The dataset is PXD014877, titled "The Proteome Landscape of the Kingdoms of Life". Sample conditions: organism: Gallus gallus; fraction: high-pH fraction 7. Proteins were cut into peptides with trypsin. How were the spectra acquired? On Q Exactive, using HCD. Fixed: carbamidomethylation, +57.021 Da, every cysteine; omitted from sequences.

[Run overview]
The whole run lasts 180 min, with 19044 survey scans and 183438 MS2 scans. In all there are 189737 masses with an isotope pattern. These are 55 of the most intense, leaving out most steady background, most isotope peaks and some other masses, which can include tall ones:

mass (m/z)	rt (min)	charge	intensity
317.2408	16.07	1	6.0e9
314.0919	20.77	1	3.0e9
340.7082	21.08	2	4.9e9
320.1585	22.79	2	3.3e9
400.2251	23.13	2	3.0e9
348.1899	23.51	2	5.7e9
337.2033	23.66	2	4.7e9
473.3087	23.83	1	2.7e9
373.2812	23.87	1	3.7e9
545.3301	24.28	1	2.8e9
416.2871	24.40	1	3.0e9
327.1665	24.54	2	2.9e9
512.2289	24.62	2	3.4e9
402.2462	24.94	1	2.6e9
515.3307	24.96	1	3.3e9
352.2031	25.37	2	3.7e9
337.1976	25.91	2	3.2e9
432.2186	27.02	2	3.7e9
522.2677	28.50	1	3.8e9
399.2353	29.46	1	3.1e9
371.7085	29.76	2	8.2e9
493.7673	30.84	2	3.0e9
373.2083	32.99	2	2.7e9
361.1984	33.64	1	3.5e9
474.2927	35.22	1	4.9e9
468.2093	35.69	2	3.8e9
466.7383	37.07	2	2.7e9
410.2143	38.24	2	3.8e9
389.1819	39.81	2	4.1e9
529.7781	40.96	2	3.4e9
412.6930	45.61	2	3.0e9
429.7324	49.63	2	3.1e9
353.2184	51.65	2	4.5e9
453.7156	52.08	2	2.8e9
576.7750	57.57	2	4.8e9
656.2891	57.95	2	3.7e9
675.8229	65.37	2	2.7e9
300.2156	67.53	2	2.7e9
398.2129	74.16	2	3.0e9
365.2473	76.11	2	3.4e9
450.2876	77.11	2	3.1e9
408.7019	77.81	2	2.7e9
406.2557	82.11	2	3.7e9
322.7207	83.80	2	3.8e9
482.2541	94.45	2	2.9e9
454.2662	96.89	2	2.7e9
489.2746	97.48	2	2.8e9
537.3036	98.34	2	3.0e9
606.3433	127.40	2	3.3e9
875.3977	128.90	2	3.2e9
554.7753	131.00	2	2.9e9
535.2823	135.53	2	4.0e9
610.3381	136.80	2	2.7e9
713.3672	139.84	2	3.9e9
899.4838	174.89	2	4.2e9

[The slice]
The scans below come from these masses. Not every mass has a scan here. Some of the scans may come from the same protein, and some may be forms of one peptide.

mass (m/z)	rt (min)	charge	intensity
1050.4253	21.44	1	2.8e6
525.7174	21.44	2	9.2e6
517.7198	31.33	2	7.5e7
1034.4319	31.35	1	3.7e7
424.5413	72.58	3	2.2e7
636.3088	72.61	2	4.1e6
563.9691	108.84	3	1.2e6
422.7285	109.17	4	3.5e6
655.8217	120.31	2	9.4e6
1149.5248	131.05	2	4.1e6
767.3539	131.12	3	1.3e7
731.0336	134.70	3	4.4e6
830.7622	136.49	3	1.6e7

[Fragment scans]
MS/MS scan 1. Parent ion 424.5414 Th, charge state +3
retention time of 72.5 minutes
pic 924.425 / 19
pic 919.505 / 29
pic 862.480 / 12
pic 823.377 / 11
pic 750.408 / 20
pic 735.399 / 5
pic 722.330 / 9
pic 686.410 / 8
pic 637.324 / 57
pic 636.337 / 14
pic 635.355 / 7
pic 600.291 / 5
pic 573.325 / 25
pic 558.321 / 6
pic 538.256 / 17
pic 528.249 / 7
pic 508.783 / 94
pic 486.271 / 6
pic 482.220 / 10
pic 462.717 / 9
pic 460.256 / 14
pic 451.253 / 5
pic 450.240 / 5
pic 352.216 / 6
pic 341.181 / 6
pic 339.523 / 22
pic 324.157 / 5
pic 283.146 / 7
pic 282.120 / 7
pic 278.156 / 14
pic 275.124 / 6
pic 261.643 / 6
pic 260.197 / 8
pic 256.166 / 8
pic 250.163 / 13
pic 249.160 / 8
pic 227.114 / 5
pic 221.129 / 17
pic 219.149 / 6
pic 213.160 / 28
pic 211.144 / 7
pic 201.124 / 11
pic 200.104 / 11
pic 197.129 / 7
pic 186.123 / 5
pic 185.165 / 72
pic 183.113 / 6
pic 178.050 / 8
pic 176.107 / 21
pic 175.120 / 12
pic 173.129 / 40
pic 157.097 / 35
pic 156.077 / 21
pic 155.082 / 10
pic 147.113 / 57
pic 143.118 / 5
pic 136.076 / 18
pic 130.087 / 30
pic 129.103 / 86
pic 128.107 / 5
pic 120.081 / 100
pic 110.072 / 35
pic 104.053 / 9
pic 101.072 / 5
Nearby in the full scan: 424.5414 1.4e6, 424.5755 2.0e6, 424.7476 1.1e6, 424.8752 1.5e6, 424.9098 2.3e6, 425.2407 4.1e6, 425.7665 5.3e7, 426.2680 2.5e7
Candidates:
* FTVTTGHYSMK | 99%
Source protein: Trafficking protein particle complex subunit 10 (TRAPPC10, A0A8V0Y733)
Peaks accounted for: imm. F at 120.081, y1-H2O at 129.103, y1 at 147.113, imm. H at 110.072, y1-NH3 at 130.087, y8 at 924.425, imm. Y at 136.076, a2 at 221.129, y2 at 278.156, y7 at 823.377, imm. M at 104.053, y6 at 722.330, y8 2+ at 462.717, y4 at 528.249

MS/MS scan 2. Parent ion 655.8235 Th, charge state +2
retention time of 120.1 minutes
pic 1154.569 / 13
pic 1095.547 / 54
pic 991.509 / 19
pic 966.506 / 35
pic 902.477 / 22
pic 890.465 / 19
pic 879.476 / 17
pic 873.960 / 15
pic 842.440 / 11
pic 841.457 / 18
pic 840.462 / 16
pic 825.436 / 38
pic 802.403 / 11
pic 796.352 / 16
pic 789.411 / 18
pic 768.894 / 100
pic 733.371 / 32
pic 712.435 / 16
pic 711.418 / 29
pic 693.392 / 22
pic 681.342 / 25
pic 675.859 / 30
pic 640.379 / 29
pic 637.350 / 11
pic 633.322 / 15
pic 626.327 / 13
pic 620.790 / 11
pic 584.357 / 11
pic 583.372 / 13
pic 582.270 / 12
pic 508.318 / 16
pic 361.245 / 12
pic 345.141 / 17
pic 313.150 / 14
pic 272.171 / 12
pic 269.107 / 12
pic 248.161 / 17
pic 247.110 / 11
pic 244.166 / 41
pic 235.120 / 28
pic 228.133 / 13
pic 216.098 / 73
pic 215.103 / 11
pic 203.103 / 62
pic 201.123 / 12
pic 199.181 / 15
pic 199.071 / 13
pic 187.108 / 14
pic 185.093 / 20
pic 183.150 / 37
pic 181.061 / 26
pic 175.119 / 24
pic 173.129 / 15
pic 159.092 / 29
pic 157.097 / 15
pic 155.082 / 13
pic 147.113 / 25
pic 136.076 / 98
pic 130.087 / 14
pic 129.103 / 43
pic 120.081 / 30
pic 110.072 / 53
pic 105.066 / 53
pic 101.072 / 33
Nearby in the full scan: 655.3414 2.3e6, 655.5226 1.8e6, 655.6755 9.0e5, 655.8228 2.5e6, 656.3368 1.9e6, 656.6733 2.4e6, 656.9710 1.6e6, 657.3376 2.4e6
Candidates:
* SQESWNAFLTK | 99%
Source protein: Trafficking protein particle complex subunit 10 (TRAPPC10, A0A8V0Y733)
Peaks accounted for: b2 at 216.098, y9 at 1095.547, y1-H2O at 129.103, y8 at 966.506, imm. Q at 101.072, imm. F at 120.081, imm. W at 159.092, y1 at 147.113, y6 at 693.392, b3 at 345.141, y2 at 248.161, y7 at 879.476, y4 at 508.318, y1-NH3 at 130.087, b2-NH3 at 199.071, y3 at 361.245

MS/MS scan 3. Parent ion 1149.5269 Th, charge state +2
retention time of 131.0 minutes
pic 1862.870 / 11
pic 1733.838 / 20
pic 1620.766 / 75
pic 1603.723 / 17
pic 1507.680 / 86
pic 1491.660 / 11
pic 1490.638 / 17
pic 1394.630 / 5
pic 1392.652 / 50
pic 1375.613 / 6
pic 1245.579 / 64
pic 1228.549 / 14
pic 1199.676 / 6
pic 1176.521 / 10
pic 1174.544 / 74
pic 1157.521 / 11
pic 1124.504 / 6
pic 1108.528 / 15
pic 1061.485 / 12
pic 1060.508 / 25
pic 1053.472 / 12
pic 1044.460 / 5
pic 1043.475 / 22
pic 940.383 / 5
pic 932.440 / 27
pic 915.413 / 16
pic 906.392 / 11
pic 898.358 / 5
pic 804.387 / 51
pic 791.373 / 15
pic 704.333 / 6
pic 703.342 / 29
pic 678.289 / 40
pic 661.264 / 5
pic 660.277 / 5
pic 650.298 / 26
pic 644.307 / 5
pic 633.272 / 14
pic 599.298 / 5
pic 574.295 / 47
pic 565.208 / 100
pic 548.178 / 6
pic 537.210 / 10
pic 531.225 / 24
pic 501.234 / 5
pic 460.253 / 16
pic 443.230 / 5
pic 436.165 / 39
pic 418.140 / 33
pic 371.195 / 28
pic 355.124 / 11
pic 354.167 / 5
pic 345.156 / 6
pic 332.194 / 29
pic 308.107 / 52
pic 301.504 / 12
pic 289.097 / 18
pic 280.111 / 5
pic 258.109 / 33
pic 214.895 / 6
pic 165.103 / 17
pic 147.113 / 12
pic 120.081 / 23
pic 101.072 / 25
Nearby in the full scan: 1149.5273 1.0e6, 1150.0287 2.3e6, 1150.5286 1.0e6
Candidates:
* FCQEILDFANQQTENQGQK | 99%
Source protein: Trafficking protein particle complex subunit 10 (TRAPPC10, A0A8V0Y733)
Peaks accounted for: b4 at 565.208, y13 at 1507.680, y14 at 1620.766, y10 at 1174.544, y11 at 1245.579, b2 at 308.107, y7 at 804.387, y12 at 1392.652, y5 at 574.295, b5 at 678.289, b3 at 436.165, internal QE at 258.109, internal CQE at 418.140, y3 at 332.194, y6 at 703.342, internal QEI at 371.195, y8 at 932.440, a5 at 650.298, y9 at 1060.508, imm. Q at 101.072, internal CQEI at 531.225, imm. F at 120.081, y9-NH3 at 1043.475, y15 at 1733.838, internal CQ at 289.097, y14-NH3 at 1603.723, y13-NH3 at 1490.638, y8-NH3 at 915.413, y4 at 460.253, b6 at 791.373, y11-NH3 at 1228.549, y1 at 147.113, b8 at 1053.472, y16 at 1862.870, y10-NH3 at 1157.521, b7 at 906.392, a4 at 537.210, b4-NH3 at 548.178, b9 at 1124.504, y12-NH3 at 1375.613, b5-H2O at 660.277, b5-NH3 at 661.264, a2 at 280.111, y4-NH3 at 443.230

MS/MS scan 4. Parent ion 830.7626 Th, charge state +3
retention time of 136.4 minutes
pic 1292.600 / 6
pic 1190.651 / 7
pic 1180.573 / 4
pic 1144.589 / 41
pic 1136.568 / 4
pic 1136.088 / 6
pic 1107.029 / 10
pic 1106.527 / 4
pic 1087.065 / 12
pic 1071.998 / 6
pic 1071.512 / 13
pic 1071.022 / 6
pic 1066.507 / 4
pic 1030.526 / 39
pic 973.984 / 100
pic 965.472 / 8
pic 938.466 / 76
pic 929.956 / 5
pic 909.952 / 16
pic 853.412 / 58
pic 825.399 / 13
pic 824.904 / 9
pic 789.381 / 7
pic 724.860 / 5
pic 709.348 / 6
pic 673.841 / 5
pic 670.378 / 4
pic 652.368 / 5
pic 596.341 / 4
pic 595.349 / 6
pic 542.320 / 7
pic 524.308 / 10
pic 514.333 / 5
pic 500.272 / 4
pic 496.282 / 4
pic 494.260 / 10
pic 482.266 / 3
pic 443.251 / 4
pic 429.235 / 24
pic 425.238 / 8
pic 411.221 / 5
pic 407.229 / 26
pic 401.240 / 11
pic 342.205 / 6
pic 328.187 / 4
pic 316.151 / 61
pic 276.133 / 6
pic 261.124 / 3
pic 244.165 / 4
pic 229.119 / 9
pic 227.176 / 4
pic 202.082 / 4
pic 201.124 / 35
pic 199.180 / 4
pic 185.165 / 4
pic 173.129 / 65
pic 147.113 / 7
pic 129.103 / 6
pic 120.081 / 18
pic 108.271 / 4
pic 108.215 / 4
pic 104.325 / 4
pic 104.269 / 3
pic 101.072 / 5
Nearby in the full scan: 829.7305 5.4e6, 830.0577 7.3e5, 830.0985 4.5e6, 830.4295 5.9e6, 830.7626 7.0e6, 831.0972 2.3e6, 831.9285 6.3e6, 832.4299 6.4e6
Candidates:
* TVDLLAGLGAERPETANASQSPYK via the M+2 peak | 99%
Source protein: Trafficking protein particle complex subunit 10 (TRAPPC10, A0A8V0Y733)
Peaks accounted for: y19 2+ at 973.984, y18 2+ at 938.466, a2 at 173.129, b3 at 316.151, y16 2+ at 853.412, y22 2+ at 1144.589, y20 2+ at 1030.526, b2 at 201.124, y3 at 407.229, b4 at 429.235, y17 2+ at 909.952, y15 2+ 13C at 825.399, y21 2+ at 1087.065, a4 at 401.240, b5-H2O at 524.308, y4 at 494.260, internal DL at 229.119, y15 2+ at 824.904, y9 at 965.472, b5 at 542.320, y1 at 147.113, y14 2+ at 789.381, y12 at 1292.600, y6 at 709.348, b6-H2O at 595.349, internal DLL at 342.205, y1-H2O at 129.103, imm. Q at 101.072, b4-H2O at 411.221, y18-NH3 2+ at 929.956, b7-H2O at 652.368, y13 2+ at 724.860, b7 at 670.378, internal LL at 227.176, internal LL-CO at 199.180, internal VDL at 328.187, y10 at 1066.507, internal PY at 261.124

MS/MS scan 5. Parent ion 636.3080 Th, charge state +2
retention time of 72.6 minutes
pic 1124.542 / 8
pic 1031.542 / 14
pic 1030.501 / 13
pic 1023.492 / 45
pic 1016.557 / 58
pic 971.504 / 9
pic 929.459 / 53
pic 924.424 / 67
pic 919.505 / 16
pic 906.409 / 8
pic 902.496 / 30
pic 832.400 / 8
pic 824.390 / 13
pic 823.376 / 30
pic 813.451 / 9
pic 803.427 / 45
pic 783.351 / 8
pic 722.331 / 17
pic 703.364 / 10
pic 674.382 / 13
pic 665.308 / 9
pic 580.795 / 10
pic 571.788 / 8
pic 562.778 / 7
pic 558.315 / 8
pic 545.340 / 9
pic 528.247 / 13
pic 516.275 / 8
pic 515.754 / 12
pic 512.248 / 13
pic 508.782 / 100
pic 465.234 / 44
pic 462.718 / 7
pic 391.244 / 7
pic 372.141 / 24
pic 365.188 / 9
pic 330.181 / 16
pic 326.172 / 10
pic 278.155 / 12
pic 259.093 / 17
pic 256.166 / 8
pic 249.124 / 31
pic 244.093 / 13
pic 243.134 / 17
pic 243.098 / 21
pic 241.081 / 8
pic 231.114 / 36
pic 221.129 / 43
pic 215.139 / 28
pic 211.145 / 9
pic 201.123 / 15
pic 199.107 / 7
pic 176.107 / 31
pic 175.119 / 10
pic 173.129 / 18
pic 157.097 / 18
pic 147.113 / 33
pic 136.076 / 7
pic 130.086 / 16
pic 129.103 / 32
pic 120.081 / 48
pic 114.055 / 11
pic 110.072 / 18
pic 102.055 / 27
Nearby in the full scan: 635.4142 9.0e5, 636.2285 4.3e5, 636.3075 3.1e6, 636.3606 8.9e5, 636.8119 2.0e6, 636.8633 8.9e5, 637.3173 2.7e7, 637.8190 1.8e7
Same neutral mass as scan 1, at another charge and at about the same time. Shared peaks include scan 1's y1, y2, y4, y6, y7, y8 and y8 2+.
Candidates:
* FTVTTGHYSMK | 99%
Source protein: Trafficking protein particle complex subunit 10 (TRAPPC10, A0A8V0Y733)
Peaks accounted for: y8 at 924.424, imm. F at 120.081, y9 at 1023.492, a2 at 221.129, b2-H2O at 231.114, y1 at 147.113, y1-H2O at 129.103, b2 at 249.124, y7 at 823.376, imm. H at 110.072, y6 at 722.331, y1-NH3 at 130.086, b3-H2O at 330.181, y4 at 528.247, y9 2+ at 512.248, y2 at 278.155, y5 at 665.308, y3 at 365.188, y10 at 1124.542, y8-H2O at 906.409, y10 2+ at 562.778, y8 2+ at 462.718, imm. Y at 136.076

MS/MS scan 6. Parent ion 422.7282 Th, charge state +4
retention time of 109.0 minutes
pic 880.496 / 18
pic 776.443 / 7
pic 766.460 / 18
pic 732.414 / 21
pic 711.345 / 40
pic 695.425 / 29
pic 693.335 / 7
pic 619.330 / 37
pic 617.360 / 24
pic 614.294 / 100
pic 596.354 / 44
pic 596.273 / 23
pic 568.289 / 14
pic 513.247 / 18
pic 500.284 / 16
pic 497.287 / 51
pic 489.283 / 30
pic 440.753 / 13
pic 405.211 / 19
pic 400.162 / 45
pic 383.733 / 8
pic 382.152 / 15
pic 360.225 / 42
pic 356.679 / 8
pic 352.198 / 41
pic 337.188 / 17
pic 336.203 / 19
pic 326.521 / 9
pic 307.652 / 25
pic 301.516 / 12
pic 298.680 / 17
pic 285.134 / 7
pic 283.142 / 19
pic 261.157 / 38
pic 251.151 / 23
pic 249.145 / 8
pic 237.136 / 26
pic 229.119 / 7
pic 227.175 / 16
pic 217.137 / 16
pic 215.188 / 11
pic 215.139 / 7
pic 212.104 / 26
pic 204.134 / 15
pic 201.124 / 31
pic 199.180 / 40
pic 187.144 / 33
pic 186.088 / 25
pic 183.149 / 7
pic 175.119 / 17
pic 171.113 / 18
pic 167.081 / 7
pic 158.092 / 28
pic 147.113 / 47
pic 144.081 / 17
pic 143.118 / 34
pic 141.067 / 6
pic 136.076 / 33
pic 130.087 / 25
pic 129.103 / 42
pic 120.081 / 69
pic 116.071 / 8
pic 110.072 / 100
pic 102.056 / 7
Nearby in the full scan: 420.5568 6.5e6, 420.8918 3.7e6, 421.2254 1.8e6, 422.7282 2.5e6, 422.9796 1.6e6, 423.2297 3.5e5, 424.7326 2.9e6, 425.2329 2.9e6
Candidates:
* TLHFDPPNAVVHVGGK | 99%
Source protein: Trafficking protein particle complex subunit 10 (TRAPPC10, A0A8V0Y733)
Peaks accounted for: b5 at 614.294, imm. H at 110.072, imm. F at 120.081, y5 at 497.287, y1 at 147.113, internal HFD at 400.162, y6 at 596.354, y4 at 360.225, y1-H2O at 129.103, b3 at 352.198, b6 at 711.345, y3 at 261.157, internal AV-CO at 143.118, a2 at 187.144, y10 2+ at 489.283, y7 at 695.425, internal NA-CO at 158.092, internal VH at 237.136, internal PN at 212.104, internal NA at 186.088, b5 2+ at 307.652, y1-NH3 at 130.087, internal LH at 251.151, internal VVH at 336.203, internal PNA at 283.142, internal LHFD at 513.247, internal AV at 171.113, y8 at 766.460, y9 at 880.496, y6 2+ at 298.680, y2 at 204.134, y9 2+ at 440.753, y10 3+ at 326.521, y8 2+ at 383.733, y5 2+ at 249.145, internal HF at 285.134, b2 at 215.139, b6-H2O at 693.335

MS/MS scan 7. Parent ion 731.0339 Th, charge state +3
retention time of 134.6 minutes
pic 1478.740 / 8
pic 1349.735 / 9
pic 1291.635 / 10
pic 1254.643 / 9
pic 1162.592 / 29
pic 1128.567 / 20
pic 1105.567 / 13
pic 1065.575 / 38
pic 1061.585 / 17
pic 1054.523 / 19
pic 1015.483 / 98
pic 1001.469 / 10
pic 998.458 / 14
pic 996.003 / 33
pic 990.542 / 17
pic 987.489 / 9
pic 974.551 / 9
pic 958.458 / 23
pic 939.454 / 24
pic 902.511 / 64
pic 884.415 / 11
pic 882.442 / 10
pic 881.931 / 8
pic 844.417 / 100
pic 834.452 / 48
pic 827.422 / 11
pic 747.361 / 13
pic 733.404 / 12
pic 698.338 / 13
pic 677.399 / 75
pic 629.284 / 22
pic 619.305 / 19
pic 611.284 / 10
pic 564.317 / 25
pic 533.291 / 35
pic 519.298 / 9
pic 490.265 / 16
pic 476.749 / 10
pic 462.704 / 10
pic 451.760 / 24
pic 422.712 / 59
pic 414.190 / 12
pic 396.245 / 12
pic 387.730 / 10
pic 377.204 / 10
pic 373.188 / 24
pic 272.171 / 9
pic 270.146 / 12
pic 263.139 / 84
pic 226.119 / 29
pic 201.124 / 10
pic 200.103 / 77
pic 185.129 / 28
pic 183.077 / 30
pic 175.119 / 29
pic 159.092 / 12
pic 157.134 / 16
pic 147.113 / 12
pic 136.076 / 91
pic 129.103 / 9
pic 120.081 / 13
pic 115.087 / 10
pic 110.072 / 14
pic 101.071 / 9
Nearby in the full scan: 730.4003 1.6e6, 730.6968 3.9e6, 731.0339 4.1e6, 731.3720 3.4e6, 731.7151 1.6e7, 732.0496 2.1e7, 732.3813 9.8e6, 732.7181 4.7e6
Candidates:
* AQIDANVSHTVGLWSYATEK via the M+1 peak | 99%
Source protein: Trafficking protein particle complex subunit 10 (TRAPPC10, A0A8V0Y733)
Peaks accounted for: imm. Y at 136.076, b2 at 200.103, y18 2+ at 996.003, b2-NH3 at 183.077, y17 2+ at 939.454, y11-NH3 2+ at 619.305, y9 at 1054.523, imm. H at 110.072, y6 at 698.338, imm. W at 159.092, y1 at 147.113, y7 at 884.415, y3 at 377.204, y11 at 1254.643, imm. Q at 101.071, y18-NH3 2+ at 987.489, y1-H2O at 129.103, y13 at 1478.740, y16 2+ at 881.931

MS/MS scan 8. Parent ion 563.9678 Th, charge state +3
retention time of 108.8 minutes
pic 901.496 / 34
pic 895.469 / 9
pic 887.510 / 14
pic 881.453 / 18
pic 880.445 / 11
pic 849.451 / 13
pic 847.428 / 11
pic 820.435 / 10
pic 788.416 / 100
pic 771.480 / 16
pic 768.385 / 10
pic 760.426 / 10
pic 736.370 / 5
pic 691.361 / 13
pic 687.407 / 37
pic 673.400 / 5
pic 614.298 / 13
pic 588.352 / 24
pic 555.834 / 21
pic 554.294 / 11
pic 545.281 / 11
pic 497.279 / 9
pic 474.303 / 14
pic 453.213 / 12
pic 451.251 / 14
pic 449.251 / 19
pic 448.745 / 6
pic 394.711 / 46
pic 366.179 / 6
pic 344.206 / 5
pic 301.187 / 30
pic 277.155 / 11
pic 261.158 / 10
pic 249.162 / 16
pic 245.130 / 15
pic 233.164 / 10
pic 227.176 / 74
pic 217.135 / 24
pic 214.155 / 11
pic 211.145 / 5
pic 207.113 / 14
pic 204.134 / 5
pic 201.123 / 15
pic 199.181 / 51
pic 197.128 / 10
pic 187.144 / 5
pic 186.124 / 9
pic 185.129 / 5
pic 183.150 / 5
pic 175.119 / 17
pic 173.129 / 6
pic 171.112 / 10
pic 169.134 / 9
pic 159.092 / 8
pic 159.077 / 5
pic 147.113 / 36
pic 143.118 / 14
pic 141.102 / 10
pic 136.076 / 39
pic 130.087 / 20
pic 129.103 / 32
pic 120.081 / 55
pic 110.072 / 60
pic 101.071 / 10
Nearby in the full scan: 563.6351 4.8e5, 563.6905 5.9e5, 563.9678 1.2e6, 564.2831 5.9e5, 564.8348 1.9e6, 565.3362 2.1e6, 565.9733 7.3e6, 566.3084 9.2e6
Candidates:
* TLHFDPPNAVVHVGGK via the M+2 peak | 40%
* TLHFDPPN[+0.9840]AVVHVGGK via the M+1 peak | 10%
Deamidation and a 13C precursor both add about 1 Da.
Source protein: Trafficking protein particle complex subunit 10 (TRAPPC10, A0A8V0Y733), if the peptide is right
Fragments explained for the leading candidate: imm. H at 110.072, imm. F at 120.081, y1 at 147.113, y1-H2O at 129.103, y1-NH3 at 130.087, b5 at 614.298, b8-NH3 2+ at 453.213, b2-H2O at 197.128, y3 at 261.158, y5 at 497.279, y2-H2O at 186.124, a2 at 187.144, y2 at 204.134

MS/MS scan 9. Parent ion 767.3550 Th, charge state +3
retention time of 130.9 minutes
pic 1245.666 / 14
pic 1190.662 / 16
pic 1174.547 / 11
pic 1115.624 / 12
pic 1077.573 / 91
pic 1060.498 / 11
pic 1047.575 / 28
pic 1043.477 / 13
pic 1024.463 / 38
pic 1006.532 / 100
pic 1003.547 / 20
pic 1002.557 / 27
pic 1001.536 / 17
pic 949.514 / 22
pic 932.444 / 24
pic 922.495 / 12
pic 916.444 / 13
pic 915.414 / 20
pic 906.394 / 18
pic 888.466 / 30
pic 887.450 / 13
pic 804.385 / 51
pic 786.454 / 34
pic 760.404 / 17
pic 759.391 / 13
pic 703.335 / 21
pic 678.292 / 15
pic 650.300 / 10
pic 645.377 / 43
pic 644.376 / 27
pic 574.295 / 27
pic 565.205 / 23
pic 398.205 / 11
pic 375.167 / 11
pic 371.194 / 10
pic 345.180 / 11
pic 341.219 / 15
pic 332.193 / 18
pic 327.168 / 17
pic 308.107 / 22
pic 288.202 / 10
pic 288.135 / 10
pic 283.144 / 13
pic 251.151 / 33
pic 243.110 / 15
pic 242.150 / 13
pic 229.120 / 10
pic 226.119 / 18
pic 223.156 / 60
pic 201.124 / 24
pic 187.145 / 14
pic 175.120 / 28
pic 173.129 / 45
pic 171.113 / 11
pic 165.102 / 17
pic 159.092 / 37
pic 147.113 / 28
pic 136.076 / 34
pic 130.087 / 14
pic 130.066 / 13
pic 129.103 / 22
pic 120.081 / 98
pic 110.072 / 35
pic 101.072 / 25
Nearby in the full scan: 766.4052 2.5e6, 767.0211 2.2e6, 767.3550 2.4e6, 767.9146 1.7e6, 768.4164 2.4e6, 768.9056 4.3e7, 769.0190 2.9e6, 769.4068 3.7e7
Candidates:
* FCQEILDFANQQTENQGQK via the M+2 peak | 99%
Source protein: Trafficking protein particle complex subunit 10 (TRAPPC10, A0A8V0Y733)
Peaks accounted for: imm. F at 120.081, y7 at 804.385, y1 at 147.113, y5 at 574.295, imm. Q at 101.072, y8 at 932.444, b4 at 565.205, b2 at 308.107, y1-H2O at 129.103, y6 at 703.335, y8-NH3 at 915.414, b7 at 906.394, y3 at 332.193, b5 at 678.292, y1-NH3 at 130.087, y9-NH3 at 1043.477, y9 at 1060.498, y10 at 1174.547, internal QEI at 371.194, a5 at 650.300

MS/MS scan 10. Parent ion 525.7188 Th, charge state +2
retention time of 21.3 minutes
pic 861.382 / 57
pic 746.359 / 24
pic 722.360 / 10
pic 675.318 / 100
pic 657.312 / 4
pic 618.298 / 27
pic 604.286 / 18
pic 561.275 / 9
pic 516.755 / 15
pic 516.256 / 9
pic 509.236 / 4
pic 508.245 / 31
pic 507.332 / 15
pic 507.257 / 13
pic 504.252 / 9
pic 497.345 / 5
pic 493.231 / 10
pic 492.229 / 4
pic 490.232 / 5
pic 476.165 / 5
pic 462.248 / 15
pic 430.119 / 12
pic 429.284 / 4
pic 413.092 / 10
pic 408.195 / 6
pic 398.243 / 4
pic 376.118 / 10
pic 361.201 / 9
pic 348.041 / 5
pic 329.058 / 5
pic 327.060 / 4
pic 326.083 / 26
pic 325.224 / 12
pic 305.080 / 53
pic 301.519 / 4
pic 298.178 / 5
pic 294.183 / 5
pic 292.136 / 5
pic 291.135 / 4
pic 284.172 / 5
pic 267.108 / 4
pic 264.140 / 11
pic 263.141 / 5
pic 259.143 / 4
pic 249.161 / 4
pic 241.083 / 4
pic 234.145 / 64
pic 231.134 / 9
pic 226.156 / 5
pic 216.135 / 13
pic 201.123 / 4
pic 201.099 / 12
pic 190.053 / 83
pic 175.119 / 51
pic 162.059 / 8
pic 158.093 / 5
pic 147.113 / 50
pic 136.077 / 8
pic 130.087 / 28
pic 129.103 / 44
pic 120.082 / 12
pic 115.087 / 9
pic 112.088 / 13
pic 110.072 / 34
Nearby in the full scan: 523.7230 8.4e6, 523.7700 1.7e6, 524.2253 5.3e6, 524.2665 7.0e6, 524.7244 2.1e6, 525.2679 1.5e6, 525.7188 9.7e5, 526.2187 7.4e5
Candidates:
* [+42.0106]-M[+15.9949]DAGGGGGQSR | 99%
Source protein: 26S proteasome non-ATPase regulatory subunit 2 (PSMD2, A0A8V0YQY8)
Peaks accounted for: y8 at 675.318, b1 at 190.053, y10 at 861.382, b2 at 305.080, y1 at 175.119, y7 at 618.298, y9 at 746.359, imm. R-NH3 at 112.088, b3 at 376.118, y5 at 504.252, y6 at 561.275, a1 at 162.059, y1-NH3 at 158.093, b2-CH4SO at 241.083, y8-H2O at 657.312

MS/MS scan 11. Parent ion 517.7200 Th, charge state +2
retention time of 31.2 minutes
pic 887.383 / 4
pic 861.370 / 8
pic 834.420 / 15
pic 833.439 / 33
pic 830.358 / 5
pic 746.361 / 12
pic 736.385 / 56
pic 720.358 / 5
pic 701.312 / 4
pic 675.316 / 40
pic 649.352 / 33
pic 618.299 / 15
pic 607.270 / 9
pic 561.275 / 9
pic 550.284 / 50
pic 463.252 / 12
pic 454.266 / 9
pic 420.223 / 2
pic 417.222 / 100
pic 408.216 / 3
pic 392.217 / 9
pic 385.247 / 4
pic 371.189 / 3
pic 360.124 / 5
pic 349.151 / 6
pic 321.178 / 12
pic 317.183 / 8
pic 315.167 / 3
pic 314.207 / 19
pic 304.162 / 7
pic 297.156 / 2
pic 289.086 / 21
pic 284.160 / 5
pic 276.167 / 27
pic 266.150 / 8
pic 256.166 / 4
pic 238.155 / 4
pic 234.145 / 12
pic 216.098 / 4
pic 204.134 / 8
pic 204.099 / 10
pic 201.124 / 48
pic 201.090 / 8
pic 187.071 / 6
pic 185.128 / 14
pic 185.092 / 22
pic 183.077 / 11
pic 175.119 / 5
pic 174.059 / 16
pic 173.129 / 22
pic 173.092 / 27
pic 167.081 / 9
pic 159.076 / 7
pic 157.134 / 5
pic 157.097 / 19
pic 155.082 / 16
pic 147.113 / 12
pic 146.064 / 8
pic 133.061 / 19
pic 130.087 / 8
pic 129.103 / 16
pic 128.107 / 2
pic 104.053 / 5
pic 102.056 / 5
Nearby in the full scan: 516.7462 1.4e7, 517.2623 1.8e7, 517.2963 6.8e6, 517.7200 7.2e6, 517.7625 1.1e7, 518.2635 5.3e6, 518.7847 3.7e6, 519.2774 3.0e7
Compared with scan 10, this peptide measures about 16.00 Da lighter. Recurring here: scan 10's y1, y6, y7, y8, y9 and y10. Moved by the same mass: that scan's b1 to 174.059, b2 to 289.086, b3 to 360.124.
Candidates:
* [+42.0106]-MDAGGGGGQSR | 99%
Source protein: 26S proteasome non-ATPase regulatory subunit 2 (PSMD2, A0A8V0YQY8)
Peaks accounted for: y8 at 675.316, b2 at 289.086, b1 at 174.059, y7 at 618.299, y9 at 746.361, y6 at 561.275, y10 at 861.370, a1 at 146.064, b3 at 360.124, imm. M at 104.053, y1 at 175.119

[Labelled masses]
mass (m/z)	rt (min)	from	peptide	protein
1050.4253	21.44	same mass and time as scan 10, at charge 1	[+42.0106]-M[+15.9949]DAGGGGGQSR	PSMD2
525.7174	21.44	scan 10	[+42.0106]-M[+15.9949]DAGGGGGQSR	PSMD2
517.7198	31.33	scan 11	[+42.0106]-MDAGGGGGQSR	PSMD2
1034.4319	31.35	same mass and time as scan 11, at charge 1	[+42.0106]-MDAGGGGGQSR	PSMD2
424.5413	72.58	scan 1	FTVTTGHYSMK	TRAPPC10
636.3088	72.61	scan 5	FTVTTGHYSMK	TRAPPC10
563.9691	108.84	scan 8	TLHFDPPNAVVHVGGK via the M+2 peak (only a guess)	TRAPPC10, if the peptide is right
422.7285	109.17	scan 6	TLHFDPPNAVVHVGGK	TRAPPC10
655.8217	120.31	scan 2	SQESWNAFLTK	TRAPPC10
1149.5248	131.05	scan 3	FCQEILDFANQQTENQGQK	TRAPPC10
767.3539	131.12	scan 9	FCQEILDFANQQTENQGQK via the M+2 peak	TRAPPC10
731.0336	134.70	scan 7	AQIDANVSHTVGLWSYATEK via the M+1 peak	TRAPPC10
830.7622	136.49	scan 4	TVDLLAGLGAERPETANASQSPYK via the M+2 peak	TRAPPC10

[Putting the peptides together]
- Scans 1, 2, 3, 4, 5, 6, 7 and 9: 6 peptides of Trafficking protein particle complex subunit 10 (TRAPPC10, A0A8V0Y733). These scans cover residues 183-193, 384-403, 427-450, 567-585, 598-613 and 814-824 of its 1267 residues. Scan 8 may belong here too.